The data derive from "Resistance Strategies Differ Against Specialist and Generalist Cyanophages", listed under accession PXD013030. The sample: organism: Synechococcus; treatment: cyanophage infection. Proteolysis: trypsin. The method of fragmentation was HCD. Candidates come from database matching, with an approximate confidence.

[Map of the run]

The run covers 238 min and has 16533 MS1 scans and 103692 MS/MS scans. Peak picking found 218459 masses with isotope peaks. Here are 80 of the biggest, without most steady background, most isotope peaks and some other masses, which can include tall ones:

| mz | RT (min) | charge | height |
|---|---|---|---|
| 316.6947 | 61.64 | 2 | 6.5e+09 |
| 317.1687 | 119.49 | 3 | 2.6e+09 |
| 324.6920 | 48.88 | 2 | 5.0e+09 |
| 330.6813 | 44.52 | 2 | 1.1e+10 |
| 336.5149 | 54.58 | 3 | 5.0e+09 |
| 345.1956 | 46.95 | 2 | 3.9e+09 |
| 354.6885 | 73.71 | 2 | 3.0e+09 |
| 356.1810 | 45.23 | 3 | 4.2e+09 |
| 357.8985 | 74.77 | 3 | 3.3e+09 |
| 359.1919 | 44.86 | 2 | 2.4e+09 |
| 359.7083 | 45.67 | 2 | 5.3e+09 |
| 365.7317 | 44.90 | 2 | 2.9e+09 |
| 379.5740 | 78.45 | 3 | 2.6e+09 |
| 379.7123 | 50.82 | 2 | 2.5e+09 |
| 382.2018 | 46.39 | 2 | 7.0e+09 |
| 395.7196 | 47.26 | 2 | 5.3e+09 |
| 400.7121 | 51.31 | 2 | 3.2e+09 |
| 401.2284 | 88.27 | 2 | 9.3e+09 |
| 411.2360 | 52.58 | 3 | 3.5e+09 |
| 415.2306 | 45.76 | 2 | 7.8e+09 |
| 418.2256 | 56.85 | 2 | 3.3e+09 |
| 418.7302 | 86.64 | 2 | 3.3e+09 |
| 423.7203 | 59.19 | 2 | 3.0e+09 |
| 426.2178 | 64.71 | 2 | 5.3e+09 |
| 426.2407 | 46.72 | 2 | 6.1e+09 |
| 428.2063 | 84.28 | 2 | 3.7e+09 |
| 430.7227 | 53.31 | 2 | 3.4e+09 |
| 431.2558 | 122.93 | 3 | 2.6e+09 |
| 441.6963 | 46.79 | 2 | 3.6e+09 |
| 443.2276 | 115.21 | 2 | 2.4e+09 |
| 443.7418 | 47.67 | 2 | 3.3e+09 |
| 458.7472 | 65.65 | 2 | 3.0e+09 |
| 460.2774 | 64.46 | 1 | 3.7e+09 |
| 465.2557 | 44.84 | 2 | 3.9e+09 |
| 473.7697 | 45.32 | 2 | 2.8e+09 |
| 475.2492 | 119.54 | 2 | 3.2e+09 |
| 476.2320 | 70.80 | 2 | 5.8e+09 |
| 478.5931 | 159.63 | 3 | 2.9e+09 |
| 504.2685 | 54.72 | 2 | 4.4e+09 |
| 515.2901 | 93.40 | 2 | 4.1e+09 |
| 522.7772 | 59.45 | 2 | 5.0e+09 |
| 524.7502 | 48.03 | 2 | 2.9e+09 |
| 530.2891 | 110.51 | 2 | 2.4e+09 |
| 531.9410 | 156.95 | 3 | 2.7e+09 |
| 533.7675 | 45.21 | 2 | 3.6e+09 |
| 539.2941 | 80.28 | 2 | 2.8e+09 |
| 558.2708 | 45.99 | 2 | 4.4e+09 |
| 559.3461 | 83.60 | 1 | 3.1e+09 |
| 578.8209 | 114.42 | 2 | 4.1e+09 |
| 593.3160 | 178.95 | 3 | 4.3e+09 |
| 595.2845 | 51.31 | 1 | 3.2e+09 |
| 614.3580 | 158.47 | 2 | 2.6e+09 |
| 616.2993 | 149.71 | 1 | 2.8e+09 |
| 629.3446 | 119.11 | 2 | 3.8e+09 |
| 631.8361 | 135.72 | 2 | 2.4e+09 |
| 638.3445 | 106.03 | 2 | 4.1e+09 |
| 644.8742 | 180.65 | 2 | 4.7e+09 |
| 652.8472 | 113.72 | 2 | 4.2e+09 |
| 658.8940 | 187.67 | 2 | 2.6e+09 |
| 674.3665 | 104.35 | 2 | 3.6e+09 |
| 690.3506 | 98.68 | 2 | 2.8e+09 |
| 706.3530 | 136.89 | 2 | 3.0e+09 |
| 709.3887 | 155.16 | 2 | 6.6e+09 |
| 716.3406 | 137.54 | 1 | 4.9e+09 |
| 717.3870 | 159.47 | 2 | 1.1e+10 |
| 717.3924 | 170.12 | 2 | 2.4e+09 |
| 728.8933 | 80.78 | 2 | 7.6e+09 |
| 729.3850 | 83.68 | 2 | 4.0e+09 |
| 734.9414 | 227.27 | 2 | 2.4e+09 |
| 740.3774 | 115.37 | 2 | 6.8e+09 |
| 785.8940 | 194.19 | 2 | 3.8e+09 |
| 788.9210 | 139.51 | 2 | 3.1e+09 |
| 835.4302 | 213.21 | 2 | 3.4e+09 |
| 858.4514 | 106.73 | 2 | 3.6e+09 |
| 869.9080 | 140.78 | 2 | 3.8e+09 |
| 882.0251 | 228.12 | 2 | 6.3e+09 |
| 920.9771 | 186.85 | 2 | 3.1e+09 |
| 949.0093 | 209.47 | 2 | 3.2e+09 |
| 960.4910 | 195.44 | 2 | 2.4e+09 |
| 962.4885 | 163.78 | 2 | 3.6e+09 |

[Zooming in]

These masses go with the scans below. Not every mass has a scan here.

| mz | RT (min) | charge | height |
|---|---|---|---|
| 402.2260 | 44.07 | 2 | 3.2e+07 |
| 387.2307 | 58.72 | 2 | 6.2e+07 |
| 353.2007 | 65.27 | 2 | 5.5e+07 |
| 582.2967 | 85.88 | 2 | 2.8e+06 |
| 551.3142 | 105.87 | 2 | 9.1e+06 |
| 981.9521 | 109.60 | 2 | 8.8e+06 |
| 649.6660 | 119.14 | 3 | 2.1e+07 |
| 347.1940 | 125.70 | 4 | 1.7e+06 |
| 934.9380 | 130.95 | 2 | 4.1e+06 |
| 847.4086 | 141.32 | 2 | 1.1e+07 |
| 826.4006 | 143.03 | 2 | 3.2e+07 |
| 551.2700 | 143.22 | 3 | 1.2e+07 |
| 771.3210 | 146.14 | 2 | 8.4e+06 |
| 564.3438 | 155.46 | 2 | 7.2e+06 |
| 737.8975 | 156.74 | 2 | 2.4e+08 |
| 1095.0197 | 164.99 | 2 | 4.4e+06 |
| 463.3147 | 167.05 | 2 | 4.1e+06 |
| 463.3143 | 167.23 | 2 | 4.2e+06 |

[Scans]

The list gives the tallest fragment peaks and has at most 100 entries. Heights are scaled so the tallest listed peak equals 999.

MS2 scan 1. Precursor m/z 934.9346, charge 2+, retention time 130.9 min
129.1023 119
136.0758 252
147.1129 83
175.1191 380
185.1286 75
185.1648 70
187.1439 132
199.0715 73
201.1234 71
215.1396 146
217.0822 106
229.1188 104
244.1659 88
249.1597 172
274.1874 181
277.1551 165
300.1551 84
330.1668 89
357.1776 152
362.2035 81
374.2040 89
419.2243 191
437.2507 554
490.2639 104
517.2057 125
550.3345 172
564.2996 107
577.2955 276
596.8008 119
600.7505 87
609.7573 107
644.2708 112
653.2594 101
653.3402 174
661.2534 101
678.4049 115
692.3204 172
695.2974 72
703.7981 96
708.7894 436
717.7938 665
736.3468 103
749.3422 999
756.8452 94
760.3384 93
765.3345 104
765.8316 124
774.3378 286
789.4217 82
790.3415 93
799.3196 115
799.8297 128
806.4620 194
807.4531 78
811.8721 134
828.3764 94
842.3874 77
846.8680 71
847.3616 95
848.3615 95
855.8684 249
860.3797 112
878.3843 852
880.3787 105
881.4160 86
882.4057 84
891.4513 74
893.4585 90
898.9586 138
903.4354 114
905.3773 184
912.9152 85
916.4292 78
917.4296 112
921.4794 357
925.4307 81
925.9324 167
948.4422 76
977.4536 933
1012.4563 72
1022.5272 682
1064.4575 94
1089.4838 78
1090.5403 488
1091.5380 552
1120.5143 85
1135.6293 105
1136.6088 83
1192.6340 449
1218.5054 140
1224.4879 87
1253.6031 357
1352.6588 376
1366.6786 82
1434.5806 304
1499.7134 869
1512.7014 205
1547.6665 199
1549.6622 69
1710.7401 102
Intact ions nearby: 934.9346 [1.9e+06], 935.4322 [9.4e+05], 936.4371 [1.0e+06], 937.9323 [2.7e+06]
Candidate: LDQC[Carbamidomethyl]C[Carbamidomethyl]GLTDQQIYVR
P(correct): 0.99
Peak assignments:
immonium Y: 136.08
y_1: 175.12
a_2: 201.12
b_2: 229.12
y_2: 274.19
int LTD: 330.17
b_3: 357.18
y_3: 437.25
b_4: 517.21
y_4: 550.33
y_12^2+: 756.85
y_6-NH3: 789.42
y_6: 806.46
y_13-H2O^2+: 811.87
y_14^2+: 878.38
y_7: 921.48
p-H2O^2+: 925.93
y_8: 1022.53
y_10: 1192.63
y_11: 1352.66
y_12: 1512.70

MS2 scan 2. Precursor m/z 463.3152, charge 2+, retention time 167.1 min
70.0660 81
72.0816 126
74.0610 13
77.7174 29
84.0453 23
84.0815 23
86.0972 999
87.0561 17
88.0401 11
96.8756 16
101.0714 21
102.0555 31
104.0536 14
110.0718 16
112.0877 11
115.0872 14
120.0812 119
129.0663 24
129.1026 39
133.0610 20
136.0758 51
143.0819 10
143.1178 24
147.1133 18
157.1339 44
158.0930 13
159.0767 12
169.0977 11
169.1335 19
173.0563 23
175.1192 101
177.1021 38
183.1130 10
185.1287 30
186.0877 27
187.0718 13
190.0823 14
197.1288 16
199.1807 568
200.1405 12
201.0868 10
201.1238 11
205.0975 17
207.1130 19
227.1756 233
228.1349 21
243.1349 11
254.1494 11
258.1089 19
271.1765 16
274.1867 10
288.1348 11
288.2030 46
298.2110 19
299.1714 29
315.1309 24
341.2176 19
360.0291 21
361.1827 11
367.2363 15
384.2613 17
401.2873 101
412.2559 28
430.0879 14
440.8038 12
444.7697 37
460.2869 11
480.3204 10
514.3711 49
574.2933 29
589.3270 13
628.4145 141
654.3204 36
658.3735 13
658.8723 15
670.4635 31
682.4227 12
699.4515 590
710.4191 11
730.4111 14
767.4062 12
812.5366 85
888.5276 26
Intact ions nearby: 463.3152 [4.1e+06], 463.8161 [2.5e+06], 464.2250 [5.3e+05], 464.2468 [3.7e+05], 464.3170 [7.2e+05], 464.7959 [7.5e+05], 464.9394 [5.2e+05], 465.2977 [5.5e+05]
Candidate: LLANILLR
P(correct): 0.99
Peak assignments:
immonium L/I: 86.10
immonium N: 87.06
immonium R-NH3: 112.09
int LA-CO: 157.13
y_1-NH3: 158.09
y_1: 175.12
int LA: 185.13
int AN: 186.09
a_2: 199.18
int NI-CO: 200.14
b_2: 227.18
int NI: 228.13
y_2-NH3: 271.18
y_2: 288.20
b_3: 298.21
int LAN: 299.17
int NIL: 341.22
y_3-NH3: 384.26
y_3: 401.29
b_4: 412.26
y_4: 514.37
y_5: 628.41
y_6-NH3: 682.42
y_6: 699.45
y_7: 812.54

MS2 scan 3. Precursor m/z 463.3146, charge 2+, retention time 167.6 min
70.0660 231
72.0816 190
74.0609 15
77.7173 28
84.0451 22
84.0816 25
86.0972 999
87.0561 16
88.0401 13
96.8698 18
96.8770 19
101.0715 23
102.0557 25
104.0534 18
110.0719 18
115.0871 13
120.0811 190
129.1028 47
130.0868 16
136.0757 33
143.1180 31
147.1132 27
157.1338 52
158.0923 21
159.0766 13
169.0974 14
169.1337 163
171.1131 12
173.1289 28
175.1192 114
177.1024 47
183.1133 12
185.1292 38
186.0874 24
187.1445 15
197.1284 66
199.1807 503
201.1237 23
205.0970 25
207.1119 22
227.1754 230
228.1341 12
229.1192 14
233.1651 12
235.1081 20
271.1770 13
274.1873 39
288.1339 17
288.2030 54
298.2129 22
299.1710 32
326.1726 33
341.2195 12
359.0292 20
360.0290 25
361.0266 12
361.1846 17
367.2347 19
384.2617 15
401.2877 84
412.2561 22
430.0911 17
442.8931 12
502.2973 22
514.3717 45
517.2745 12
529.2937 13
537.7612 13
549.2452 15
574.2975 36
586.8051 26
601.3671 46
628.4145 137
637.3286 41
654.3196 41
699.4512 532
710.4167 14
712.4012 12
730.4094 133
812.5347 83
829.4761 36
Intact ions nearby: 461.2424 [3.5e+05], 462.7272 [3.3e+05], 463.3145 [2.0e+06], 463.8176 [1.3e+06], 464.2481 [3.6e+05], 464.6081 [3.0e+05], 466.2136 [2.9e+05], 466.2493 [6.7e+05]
Same precursor as scan 2 and at about the same time. Recurring here: scan 2's b_4, y_1, y_2, y_3, y_4, y_5, y_6 and y_7.
Candidate: LLANILLR
P(correct): 0.99
Peak assignments:
immonium L/I: 86.10
immonium N: 87.06
int LA-CO: 157.13
y_1-NH3: 158.09
y_1: 175.12
int LA: 185.13
int AN: 186.09
a_2: 199.18
b_2: 227.18
int NI: 228.13
y_2-NH3: 271.18
y_2: 288.20
b_3: 298.21
int LAN: 299.17
int NIL: 341.22
y_3-NH3: 384.26
y_3: 401.29
b_4: 412.26
y_4: 514.37
y_5: 628.41
y_6: 699.45
y_7: 812.53

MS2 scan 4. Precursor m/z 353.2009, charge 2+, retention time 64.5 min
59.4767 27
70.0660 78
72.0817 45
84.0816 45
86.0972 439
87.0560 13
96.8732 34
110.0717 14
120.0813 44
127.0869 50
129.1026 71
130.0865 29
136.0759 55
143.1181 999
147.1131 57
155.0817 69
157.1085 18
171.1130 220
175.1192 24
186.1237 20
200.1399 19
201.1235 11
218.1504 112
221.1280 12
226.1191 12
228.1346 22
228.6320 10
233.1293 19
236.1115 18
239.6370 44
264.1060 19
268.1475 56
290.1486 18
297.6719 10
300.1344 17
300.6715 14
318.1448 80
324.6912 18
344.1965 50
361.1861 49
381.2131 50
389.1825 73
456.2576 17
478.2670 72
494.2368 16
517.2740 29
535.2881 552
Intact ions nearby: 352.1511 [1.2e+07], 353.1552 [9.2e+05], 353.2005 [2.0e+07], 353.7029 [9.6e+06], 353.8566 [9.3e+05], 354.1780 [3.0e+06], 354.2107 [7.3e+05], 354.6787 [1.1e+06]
Candidate: GLGPYAK
P(correct): 0.99
Peak assignments:
immonium P: 70.07
immonium K-NH3: 84.08
immonium L/I: 86.10
int GP-CO: 127.09
y_1-H2O: 129.10
y_1-NH3: 130.09
immonium Y: 136.08
a_2: 143.12
y_1: 147.11
int GP: 155.08
b_2: 171.11
a_3: 200.14
y_2-NH3: 201.12
y_2: 218.15
b_3: 228.13
y_4^2+: 239.64
y_5^2+: 268.15
int GPY: 318.14
y_6^2+: 324.69
p-H2O^2+: 344.20
y_3: 381.21
int GPYA: 389.18
y_4: 478.27
y_5: 535.29

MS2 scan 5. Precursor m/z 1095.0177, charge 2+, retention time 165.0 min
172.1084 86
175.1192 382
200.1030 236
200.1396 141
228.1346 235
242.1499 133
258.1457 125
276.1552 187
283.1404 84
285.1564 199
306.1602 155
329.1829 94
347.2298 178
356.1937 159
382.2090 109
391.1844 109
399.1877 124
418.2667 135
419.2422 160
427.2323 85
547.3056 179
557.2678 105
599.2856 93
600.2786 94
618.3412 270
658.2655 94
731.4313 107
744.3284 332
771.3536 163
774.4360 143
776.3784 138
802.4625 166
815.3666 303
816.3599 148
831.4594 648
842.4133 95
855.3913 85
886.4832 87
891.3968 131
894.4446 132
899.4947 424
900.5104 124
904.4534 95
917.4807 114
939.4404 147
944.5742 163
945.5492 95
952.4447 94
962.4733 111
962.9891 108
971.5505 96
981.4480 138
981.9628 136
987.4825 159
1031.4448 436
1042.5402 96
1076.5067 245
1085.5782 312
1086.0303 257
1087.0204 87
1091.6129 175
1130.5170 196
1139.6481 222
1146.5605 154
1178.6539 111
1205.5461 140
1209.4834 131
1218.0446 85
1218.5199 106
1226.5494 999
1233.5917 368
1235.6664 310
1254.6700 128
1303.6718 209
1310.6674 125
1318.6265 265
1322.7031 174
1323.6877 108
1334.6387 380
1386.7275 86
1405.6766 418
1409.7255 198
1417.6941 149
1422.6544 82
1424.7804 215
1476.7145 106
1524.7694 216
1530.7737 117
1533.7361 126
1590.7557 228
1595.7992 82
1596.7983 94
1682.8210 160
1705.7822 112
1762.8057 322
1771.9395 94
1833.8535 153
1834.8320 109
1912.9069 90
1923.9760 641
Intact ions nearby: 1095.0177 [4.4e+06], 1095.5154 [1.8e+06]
Candidate: NLGAAGDGGAATSNDDALAQIMR
P(correct): 0.99
Peak assignments:
y_1: 175.12
int GAA: 200.10
a_2: 200.14
b_2: 228.13
int LGA: 242.15
b_3: 285.16
y_2: 306.16
b_4: 356.19
y_3: 419.24
b_5: 427.23
y_4: 547.31
b_7: 599.29
y_5: 618.34
y_6: 731.43
y_7: 802.46
b_11: 855.39
y_8: 917.48
y_21^2+: 981.45
y_10: 1146.56
y_11: 1233.59
y_12: 1334.64
y_13: 1405.68
y_14: 1476.71
y_15: 1533.74
y_16: 1590.76
y_17: 1705.78
y_18: 1762.81
y_19: 1833.85

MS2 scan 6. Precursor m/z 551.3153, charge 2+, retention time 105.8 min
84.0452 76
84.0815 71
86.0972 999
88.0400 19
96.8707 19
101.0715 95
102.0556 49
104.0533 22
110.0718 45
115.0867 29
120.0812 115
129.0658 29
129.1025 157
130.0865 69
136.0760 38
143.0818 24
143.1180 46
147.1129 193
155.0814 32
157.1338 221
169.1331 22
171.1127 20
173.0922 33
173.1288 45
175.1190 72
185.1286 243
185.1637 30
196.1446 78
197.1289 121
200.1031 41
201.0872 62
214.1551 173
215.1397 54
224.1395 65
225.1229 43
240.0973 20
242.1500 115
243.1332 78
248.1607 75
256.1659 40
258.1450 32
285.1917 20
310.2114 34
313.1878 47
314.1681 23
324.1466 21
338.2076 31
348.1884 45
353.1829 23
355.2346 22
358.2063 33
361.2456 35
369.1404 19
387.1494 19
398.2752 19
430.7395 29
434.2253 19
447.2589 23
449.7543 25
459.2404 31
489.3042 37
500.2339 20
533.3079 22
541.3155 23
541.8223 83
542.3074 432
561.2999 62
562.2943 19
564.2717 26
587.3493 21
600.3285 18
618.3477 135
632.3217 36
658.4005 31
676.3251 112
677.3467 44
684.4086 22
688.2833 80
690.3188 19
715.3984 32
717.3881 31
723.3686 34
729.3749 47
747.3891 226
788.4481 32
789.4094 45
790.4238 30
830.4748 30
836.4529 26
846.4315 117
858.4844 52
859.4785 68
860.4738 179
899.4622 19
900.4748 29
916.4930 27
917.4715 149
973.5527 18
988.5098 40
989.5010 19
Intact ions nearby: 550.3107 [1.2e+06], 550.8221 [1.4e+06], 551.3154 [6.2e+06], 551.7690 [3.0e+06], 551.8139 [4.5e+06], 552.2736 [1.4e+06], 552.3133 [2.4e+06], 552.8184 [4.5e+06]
Candidate: QLIEEQLTK
P(correct): 0.90
Peak assignments:
immonium E-H2O: 84.05
immonium K-NH3: 84.08
immonium L/I: 86.10
a_1: 101.07
immonium E: 102.06
y_1-H2O: 129.10
y_1-NH3: 130.09
y_1: 147.11
int LT-H2O: 197.13
a_2: 214.16
int LT: 215.14
b_2-H2O: 224.14
b_2-NH3: 225.12
b_2: 242.15
int IE: 243.13
y_2: 248.16
b_3-NH3: 338.21
b_3: 355.23
y_3: 361.25
int EEQ-H2O: 369.14
int EEQ: 387.15
y_7^2+: 430.74
y_4: 489.30
int IEEQ: 500.23
p-H2O^2+: 542.31
y_5: 618.35
b_6-H2O: 723.37
y_6-H2O: 729.37
y_6: 747.39
b_7-H2O: 836.45
y_7: 860.47
y_8: 973.55

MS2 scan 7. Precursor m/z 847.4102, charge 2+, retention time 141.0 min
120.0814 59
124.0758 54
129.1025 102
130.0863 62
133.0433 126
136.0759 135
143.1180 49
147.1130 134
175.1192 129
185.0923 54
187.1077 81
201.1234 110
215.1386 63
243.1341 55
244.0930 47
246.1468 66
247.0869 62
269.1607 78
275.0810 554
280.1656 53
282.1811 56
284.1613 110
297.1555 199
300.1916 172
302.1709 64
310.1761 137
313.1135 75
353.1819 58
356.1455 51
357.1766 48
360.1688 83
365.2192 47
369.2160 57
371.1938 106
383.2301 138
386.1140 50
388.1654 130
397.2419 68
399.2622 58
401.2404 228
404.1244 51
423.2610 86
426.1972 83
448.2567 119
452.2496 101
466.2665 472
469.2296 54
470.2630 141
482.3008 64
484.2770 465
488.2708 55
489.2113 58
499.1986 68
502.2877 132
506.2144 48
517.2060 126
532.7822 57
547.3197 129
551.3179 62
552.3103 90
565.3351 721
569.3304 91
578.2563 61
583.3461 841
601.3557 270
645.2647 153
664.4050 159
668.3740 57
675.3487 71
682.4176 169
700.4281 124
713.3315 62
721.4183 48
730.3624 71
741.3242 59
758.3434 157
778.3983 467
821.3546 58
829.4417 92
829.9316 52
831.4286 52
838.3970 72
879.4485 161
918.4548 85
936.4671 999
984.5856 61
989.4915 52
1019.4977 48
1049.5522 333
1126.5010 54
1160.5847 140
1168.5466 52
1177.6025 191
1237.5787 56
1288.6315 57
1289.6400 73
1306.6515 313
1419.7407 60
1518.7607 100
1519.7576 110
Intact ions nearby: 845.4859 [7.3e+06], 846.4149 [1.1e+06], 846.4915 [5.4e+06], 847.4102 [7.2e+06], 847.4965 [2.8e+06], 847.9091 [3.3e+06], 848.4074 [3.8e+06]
Candidate: GGC[Carbamidomethyl]IEQIGTPEELYK
P(correct): 0.99
Peak assignments:
y_1-H2O: 129.10
y_1-NH3: 130.09
immonium C(cam): 133.04
immonium Y: 136.08
y_1: 147.11
a_3: 247.09
b_3: 275.08
y_2: 310.18
int IEQ-H2O: 353.18
int PEE: 356.15
a_4: 360.17
int IGTP: 369.22
int IEQ: 371.19
b_4: 388.17
y_3: 423.26
int PEEL: 469.23
int IEQI: 484.28
a_5: 489.21
b_5-H2O: 499.20
b_5: 517.21
b_6: 645.26
b_7-NH3: 741.32
b_7: 758.34
y_6: 778.40
p-H2O^2+: 838.40
y_7: 879.45
y_8-H2O: 918.45
y_8: 936.47
y_9: 1049.55
y_10-NH3: 1160.58
y_10: 1177.60
y_11-H2O: 1288.63
y_11-H2O isotope: 1289.64
y_11: 1306.65
y_12: 1419.74

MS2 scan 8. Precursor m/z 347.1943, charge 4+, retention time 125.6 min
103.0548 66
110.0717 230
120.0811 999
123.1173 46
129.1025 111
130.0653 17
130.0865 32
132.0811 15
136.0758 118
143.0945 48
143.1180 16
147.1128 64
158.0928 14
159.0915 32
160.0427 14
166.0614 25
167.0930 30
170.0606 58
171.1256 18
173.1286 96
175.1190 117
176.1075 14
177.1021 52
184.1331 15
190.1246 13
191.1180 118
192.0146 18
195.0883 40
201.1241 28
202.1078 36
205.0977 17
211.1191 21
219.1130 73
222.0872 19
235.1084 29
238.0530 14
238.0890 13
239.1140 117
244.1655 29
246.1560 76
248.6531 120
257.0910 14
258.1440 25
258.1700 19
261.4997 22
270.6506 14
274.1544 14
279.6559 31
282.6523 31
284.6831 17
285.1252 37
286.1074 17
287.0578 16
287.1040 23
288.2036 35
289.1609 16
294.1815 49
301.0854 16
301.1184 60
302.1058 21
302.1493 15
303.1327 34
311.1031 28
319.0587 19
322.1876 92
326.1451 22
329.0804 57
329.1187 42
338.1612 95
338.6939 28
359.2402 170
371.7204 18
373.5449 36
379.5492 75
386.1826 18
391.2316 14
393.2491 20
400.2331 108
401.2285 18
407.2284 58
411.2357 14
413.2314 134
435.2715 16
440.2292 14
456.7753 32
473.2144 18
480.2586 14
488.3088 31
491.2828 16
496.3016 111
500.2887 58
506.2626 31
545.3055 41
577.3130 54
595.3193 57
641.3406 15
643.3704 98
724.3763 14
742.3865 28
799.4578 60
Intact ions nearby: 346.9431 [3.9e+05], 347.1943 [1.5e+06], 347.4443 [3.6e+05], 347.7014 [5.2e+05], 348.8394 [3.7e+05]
Candidate: FTHSLGVFHLAR at M+1
P(correct): 0.99
Peak assignments:
immonium H: 110.07
immonium F: 120.08
y_1-NH3: 158.09
int SL-CO: 173.13
y_1: 175.12
int SL: 201.12
int TH-CO: 211.12
int TH: 239.11
y_2: 246.16
y_4^2+: 248.65
int SLG: 258.14
y_5^2+: 322.19
int THS: 326.15
y_3: 359.24
y_6^2+: 371.72
y_10^3+: 379.55
b_3: 386.18
y_7^2+: 400.23
y_11^3+: 413.23
y_8^2+: 456.78
b_4: 473.21
y_9-H2O^2+: 491.28
y_4: 496.30
y_9^2+: 500.29
y_5: 643.37
b_7-H2O: 724.38
b_7: 742.39
y_7: 799.46

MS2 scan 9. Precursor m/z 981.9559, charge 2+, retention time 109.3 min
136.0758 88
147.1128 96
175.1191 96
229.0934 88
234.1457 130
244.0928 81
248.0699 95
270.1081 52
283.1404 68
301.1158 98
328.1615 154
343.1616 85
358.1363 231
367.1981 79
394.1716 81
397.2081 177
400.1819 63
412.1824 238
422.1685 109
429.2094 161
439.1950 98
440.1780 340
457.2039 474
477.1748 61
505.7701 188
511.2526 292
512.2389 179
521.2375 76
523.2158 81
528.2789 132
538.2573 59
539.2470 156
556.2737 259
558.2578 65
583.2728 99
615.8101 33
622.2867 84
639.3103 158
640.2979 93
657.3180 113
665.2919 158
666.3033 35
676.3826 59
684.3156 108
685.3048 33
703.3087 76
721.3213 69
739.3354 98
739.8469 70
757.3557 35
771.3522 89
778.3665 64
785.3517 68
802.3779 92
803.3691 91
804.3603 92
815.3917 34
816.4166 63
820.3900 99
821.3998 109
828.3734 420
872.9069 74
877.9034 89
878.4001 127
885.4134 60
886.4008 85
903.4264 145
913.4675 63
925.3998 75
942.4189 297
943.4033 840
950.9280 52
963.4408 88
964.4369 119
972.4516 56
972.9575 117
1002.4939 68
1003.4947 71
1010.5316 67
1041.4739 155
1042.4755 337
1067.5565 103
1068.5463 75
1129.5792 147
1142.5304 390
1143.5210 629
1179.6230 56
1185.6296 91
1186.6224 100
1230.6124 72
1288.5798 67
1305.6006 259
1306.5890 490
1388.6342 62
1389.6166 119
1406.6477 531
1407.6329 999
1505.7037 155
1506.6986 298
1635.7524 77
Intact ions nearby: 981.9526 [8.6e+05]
Candidate: VGGNEVTYTVN[Deamidated]GSTADYSK
P(correct): 0.98
Peak assignments:
immonium Y: 136.08
y_1: 147.11
int GGN: 229.09
y_2: 234.15
int NE: 244.09
int GNE: 301.12
b_4: 328.16
int NEV: 343.16
int GGNE: 358.14
y_3: 397.21
int GNEV: 400.18
a_5: 429.21
b_5-H2O: 439.20
b_5-NH3: 440.18
b_5: 457.20
y_4: 512.24
a_6: 528.28
b_6-H2O: 538.26
b_6-NH3: 539.25
b_6: 556.27
y_5: 583.27
b_7-H2O: 639.31
b_7-NH3: 640.30
b_7: 657.32
y_6-H2O: 666.30
y_6: 684.32
y_7: 771.35
b_8-H2O: 802.38
b_8-NH3: 803.37
b_8: 820.39
y_8: 828.37
b_9-H2O: 903.43
y_9-H2O: 925.40
y_9: 943.40
p-H2O^2+: 972.96
b_10-H2O: 1002.49
b_10-H2O isotope: 1003.49
y_10: 1042.48
y_11: 1143.52
y_12-H2O: 1288.58
y_12: 1306.59
y_13-H2O: 1389.62
y_13: 1407.63
y_14: 1506.70
y_15: 1635.75

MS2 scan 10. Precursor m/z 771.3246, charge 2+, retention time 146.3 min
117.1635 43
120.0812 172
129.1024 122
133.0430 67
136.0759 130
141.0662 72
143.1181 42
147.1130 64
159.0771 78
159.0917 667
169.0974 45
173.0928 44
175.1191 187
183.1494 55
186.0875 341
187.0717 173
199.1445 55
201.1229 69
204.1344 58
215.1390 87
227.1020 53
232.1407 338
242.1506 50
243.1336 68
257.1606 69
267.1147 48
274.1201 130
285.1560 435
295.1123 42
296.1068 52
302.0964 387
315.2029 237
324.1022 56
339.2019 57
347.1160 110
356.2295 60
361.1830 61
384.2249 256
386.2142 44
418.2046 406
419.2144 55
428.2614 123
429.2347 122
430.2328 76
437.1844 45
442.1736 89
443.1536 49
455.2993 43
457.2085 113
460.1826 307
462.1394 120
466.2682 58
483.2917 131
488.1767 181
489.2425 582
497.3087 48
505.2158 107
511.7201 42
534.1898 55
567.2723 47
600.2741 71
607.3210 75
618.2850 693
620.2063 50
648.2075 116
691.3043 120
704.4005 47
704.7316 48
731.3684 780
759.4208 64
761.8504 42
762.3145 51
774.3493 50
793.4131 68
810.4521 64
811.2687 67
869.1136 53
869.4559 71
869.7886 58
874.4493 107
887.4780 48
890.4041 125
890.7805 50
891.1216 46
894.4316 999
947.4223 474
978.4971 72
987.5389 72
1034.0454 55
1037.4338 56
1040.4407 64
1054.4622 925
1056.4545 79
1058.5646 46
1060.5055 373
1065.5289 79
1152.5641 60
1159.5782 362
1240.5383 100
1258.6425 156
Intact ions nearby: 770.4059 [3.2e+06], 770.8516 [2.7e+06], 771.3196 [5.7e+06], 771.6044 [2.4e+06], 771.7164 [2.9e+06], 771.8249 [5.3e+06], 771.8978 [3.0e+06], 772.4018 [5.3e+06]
Candidate: ADDWC[Carbamidomethyl]YLEAGEGR
P(correct): 0.99
Peak assignments:
immonium C(cam): 133.04
immonium Y: 136.08
a_2: 159.08
immonium W: 159.09
y_1: 175.12
b_2: 187.07
int LE-CO: 215.14
y_2: 232.14
int LE: 243.13
int C[Carbamidomethyl]Y-CO: 296.11
b_3: 302.10
int C[Carbamidomethyl]Y: 324.10
int WC[Carbamidomethyl]: 347.12
y_3: 361.18
y_4: 418.20
int C[Carbamidomethyl]YL: 437.18
a_4: 460.18
b_4: 488.18
y_5: 489.24
y_6-H2O: 600.27
y_6: 618.29
b_5: 648.21
y_7: 731.37
p-H2O^2+: 762.31
b_6: 811.27
y_8: 894.43
y_9-NH3: 1037.43
y_9: 1054.46
y_10: 1240.54
Probably co-isolated: ANVVVIGAQWGDEGK, charge 2, m/z 771.90; its peaks: y_1 147.11, b_2 186.09, y_2 204.13, b_3 285.16, b_4 384.22, b_5 483.29, y_6 691.30, y_8 890.40, y_9 947.42, y_10 1060.51, y_11 1159.58, y_12 1258.64

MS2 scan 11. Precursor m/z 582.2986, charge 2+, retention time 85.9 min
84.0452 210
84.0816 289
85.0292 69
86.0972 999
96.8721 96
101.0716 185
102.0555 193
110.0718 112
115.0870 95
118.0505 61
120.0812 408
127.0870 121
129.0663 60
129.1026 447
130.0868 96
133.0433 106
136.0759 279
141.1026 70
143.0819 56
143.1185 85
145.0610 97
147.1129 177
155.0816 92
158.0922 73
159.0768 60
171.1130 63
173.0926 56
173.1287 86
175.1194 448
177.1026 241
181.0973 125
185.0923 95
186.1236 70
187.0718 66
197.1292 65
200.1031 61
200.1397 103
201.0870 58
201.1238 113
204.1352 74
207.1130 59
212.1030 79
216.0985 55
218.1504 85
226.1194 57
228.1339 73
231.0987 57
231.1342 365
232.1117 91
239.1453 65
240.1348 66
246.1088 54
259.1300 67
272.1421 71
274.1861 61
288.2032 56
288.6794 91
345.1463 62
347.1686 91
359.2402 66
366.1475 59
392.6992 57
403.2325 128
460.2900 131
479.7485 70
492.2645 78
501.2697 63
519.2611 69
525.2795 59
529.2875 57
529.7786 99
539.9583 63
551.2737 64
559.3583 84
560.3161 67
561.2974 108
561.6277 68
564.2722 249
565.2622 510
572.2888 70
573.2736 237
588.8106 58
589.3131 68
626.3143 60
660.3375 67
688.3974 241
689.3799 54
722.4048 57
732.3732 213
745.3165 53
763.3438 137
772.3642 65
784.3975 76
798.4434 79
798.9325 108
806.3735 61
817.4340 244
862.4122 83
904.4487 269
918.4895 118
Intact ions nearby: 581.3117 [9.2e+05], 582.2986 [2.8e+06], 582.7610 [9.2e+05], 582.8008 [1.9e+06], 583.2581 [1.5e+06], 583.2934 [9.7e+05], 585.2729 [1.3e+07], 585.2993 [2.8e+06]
Candidate: SGTTEEVTALR
P(correct): 0.99
Peak assignments:
immonium E-H2O: 84.05
immonium L/I: 86.10
immonium E: 102.06
b_2: 145.06
y_1-NH3: 158.09
y_1: 175.12
b_3: 246.11
y_2: 288.20
y_3: 359.24
y_4: 460.29
y_9-H2O^2+: 501.27
y_10-H2O^2+: 529.78
y_5: 559.36
y_6: 688.40
y_8: 918.49

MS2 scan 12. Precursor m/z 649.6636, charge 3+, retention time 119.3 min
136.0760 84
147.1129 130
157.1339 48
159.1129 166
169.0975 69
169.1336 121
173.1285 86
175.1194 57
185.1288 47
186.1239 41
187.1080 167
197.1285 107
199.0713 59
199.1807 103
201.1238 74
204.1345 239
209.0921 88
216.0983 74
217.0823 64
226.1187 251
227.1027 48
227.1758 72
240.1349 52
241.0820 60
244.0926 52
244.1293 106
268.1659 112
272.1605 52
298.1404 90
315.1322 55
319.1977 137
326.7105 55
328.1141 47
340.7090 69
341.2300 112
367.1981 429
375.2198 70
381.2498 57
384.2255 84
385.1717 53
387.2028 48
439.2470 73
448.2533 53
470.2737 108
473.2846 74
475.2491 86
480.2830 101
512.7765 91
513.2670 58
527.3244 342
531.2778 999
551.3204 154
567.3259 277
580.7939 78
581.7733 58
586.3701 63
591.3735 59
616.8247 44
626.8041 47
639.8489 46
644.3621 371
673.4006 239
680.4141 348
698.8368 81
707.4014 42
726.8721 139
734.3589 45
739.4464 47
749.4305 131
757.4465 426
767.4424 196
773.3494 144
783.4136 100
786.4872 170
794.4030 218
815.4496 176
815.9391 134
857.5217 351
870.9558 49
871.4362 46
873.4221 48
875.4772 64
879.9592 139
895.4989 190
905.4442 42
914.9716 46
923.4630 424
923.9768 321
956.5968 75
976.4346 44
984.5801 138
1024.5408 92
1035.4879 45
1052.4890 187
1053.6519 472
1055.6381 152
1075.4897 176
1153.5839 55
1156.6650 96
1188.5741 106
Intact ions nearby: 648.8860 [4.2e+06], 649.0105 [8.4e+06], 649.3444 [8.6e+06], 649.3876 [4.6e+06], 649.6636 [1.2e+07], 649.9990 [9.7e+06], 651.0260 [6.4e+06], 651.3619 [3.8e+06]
Candidate: LARPELSQEENEAIYGK
P(correct): 0.99
Peak assignments:
immonium Y: 136.08
y_1: 147.11
a_2: 157.13
b_2: 185.13
y_2-H2O: 186.12
y_2-NH3: 187.11
y_2: 204.13
int NEA: 315.13
b_6^2+: 340.71
b_3: 341.23
y_3: 367.20
b_7-H2O^2+: 375.22
b_7^2+: 384.23
b_8-H2O^2+: 439.25
b_8^2+: 448.25
y_4: 480.28
b_9^2+: 512.78
y_5: 551.32
b_5: 567.33
y_10-H2O^2+: 581.77
b_6: 680.41
b_12^2+: 698.84
b_13^2+: 734.36
a_7: 739.45
b_7-H2O: 749.43
b_7: 767.44
y_7: 794.40
y_15-NH3^2+: 873.42
b_8: 895.50
y_8-H2O: 905.44
b_9: 1024.54
y_9: 1052.49
b_10: 1153.58

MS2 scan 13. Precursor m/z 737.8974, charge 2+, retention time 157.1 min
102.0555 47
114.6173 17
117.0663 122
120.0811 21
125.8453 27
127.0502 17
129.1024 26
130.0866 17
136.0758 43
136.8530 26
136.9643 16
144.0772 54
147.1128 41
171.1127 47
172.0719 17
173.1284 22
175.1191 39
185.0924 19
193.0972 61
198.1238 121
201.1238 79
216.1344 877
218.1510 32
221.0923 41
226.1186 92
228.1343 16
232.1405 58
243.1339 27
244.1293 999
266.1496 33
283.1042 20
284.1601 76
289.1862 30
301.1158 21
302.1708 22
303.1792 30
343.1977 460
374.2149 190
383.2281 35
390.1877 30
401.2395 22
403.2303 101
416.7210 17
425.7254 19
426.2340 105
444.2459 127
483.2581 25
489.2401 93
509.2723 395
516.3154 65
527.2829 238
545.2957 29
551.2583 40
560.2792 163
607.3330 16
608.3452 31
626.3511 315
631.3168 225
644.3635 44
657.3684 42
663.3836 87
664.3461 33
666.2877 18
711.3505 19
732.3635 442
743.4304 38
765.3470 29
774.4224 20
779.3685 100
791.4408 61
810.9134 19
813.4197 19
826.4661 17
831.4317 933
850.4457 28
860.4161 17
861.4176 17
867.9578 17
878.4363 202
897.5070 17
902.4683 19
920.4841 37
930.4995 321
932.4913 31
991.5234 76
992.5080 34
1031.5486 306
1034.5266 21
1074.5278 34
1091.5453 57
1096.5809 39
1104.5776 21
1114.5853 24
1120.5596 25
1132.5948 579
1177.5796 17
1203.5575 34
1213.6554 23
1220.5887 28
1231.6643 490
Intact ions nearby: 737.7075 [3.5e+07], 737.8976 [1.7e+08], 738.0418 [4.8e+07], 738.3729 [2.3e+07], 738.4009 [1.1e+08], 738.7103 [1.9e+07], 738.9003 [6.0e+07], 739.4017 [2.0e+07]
Candidate: [Carbamidomethyl]-SVVTTVVTAADAAGR
P(correct): 0.65
Peak assignments:
a_1: 117.07
int VT-CO: 173.13
y_1: 175.12
int VT: 201.12
a_2: 216.13
b_2-H2O: 226.12
y_2: 232.14
b_2: 244.13
int VTT-H2O: 284.16
int VTT: 302.17
y_3: 303.18
b_3: 343.20
y_4: 374.21
int VVTT: 401.24
b_4-H2O: 426.23
b_4: 444.25
y_5: 489.24
b_5-H2O: 527.28
b_5: 545.30
y_6: 560.28
y_13-H2O^2+: 607.33
b_6-H2O: 626.35
y_7: 631.32
b_6: 644.36
y_8: 732.36
b_7: 743.43
y_9-H2O: 813.42
b_8-H2O: 826.47
y_9: 831.43
b_9-H2O: 897.51
y_10: 930.50
y_11: 1031.55
y_12-H2O: 1114.59
y_12: 1132.59
y_13-H2O: 1213.66
y_13: 1231.66

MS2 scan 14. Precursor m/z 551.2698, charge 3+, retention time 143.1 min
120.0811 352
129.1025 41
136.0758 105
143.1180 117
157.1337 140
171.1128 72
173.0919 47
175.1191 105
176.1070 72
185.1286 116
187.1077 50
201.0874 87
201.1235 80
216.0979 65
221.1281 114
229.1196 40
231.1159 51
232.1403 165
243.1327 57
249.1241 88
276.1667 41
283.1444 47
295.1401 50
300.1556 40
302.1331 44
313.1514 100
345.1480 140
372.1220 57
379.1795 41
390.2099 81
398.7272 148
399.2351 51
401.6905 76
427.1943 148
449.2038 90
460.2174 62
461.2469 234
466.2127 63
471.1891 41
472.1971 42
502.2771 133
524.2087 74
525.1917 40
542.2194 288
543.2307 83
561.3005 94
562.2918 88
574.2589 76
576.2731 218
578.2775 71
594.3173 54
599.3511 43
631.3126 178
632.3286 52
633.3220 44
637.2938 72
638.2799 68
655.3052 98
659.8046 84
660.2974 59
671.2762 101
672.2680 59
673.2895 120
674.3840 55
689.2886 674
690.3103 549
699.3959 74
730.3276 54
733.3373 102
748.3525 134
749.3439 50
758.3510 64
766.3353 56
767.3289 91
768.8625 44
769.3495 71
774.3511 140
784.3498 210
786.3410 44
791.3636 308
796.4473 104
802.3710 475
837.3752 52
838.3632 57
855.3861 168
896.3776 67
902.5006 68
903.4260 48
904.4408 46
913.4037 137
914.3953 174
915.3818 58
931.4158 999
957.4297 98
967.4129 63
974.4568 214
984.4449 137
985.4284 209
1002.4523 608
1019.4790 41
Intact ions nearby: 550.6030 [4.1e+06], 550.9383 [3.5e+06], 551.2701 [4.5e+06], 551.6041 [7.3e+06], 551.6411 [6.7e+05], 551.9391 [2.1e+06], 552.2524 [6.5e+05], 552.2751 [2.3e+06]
Candidate: FTEALADITNDANTR
P(correct): 0.99
Peak assignments:
immonium F: 120.08
y_1: 175.12
a_2: 221.13
b_2-H2O: 231.12
b_2: 249.12
y_2: 276.17
int LAD: 300.16
int TEA: 302.13
y_3: 390.21
b_4: 449.20
y_4: 461.25
b_5: 562.29
y_5: 576.27
b_6: 633.32
y_6-NH3: 673.29
y_6: 690.31
b_7: 748.35
y_7: 791.36
y_8: 904.44
y_9-NH3: 1002.45
y_9: 1019.48

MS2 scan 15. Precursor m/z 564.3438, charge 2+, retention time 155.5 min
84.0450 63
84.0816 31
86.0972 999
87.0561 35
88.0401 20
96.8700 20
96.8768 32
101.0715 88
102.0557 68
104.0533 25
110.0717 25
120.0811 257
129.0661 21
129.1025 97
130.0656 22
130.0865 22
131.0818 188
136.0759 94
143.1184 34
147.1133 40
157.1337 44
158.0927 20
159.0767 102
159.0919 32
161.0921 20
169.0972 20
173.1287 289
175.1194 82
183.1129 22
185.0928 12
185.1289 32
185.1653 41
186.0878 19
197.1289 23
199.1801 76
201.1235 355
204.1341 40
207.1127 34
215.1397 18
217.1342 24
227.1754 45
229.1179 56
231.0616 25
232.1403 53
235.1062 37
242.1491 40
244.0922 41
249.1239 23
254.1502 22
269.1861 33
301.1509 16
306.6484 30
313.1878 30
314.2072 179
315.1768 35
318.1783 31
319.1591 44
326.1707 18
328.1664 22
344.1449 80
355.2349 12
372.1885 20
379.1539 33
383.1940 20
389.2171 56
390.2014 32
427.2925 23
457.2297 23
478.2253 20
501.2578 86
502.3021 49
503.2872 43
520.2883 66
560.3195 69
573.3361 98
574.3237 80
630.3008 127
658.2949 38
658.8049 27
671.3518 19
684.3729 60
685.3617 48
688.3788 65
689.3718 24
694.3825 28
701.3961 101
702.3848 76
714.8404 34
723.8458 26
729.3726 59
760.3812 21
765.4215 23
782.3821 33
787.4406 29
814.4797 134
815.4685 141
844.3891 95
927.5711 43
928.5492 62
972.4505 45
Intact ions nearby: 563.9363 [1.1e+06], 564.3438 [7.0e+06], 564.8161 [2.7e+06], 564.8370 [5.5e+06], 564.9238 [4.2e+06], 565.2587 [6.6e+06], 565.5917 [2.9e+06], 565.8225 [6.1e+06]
Candidate: SLILQAIANGK
P(correct): 0.99
Peak assignments:
immonium Q-NH3: 84.05
immonium K-NH3: 84.08
immonium L/I: 86.10
immonium N: 87.06
immonium Q: 101.07
y_1-H2O: 129.10
y_1-NH3: 130.09
y_1: 147.11
int AI-CO: 157.13
int AN-CO: 158.09
a_2: 173.13
b_2-H2O: 183.11
int AI: 185.13
int AN: 186.09
int LI-CO: 199.18
b_2: 201.12
y_2: 204.13
int LI: 227.18
int LQ: 242.15
y_3-NH3: 301.15
int LQA: 313.19
b_3: 314.21
y_3: 318.18
int ILQ: 355.23
y_4-NH3: 372.19
y_4: 389.22
b_4: 427.29
y_5: 502.30
y_6: 573.34
y_7-NH3: 684.37
y_7: 701.40
y_8: 814.48
y_9: 927.57

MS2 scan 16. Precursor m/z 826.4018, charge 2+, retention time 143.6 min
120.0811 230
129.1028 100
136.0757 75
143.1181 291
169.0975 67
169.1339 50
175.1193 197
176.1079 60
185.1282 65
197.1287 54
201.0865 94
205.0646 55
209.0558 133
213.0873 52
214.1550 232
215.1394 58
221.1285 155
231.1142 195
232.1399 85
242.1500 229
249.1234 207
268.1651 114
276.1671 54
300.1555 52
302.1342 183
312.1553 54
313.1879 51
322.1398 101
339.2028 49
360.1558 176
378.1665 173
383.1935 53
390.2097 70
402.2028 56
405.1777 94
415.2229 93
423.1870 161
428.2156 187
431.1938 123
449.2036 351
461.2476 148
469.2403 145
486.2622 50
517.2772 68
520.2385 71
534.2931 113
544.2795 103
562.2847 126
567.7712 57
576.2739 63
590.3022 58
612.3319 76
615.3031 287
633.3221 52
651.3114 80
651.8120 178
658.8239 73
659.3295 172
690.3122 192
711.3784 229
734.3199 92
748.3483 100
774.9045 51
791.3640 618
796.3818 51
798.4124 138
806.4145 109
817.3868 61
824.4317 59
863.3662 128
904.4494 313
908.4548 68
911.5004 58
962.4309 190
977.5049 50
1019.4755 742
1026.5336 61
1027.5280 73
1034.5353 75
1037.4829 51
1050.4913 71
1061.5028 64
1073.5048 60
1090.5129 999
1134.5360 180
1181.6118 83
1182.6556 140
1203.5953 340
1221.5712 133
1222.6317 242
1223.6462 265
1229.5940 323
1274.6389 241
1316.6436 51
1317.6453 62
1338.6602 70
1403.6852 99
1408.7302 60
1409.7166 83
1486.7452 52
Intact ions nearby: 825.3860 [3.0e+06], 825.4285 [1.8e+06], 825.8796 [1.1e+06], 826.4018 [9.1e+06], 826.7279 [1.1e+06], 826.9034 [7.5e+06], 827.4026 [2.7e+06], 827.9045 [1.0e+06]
Same neutral mass as scan 14, in a different charge state and at about the same time. Recurring here: that scan's y_2, y_3, y_4, y_5, y_6, y_7, y_8 and y_9.
Candidate: FTEALADITNDANTR
P(correct): 0.99
Peak assignments:
immonium F: 120.08
y_1: 175.12
int AL: 185.13
int IT-H2O: 197.13
int EA: 201.09
int IT: 215.14
a_2: 221.13
b_2-H2O: 231.11
b_2: 249.12
y_2: 276.17
int LAD: 300.16
int TEA: 302.13
b_3-H2O: 360.16
b_3: 378.17
y_3: 390.21
b_4-H2O: 431.19
b_4: 449.20
y_4: 461.25
a_5: 534.29
b_5-H2O: 544.28
b_5: 562.28
y_5: 576.27
b_6: 633.32
y_6: 690.31
b_7: 748.35
y_7: 791.36
p-H2O^2+: 817.39
y_8: 904.45
y_9: 1019.48
y_10: 1090.51
y_11: 1203.60
y_12: 1274.64
y_13: 1403.69

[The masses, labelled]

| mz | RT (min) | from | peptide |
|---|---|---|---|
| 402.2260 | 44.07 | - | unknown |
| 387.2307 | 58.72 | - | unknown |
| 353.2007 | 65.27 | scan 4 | GLGPYAK |
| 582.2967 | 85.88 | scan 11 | SGTTEEVTALR |
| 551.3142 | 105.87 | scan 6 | QLIEEQLTK |
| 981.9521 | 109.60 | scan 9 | VGGNEVTYTVN[Deamidated]GSTADYSK |
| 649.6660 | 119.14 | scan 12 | LARPELSQEENEAIYGK |
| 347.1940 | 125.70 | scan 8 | FTHSLGVFHLAR at M+1 |
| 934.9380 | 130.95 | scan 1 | LDQC[Carbamidomethyl]C[Carbamidomethyl]GLTDQQIYVR |
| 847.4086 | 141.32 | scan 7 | GGC[Carbamidomethyl]IEQIGTPEELYK |
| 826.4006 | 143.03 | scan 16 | FTEALADITNDANTR |
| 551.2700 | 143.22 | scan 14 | FTEALADITNDANTR |
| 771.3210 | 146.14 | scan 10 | ADDWC[Carbamidomethyl]YLEAGEGR |
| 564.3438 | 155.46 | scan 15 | SLILQAIANGK |
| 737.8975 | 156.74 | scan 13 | [Carbamidomethyl]-SVVTTVVTAADAAGR (uncertain) |
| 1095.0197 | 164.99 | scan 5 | NLGAAGDGGAATSNDDALAQIMR |
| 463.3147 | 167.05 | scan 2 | LLANILLR |
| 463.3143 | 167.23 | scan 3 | LLANILLR |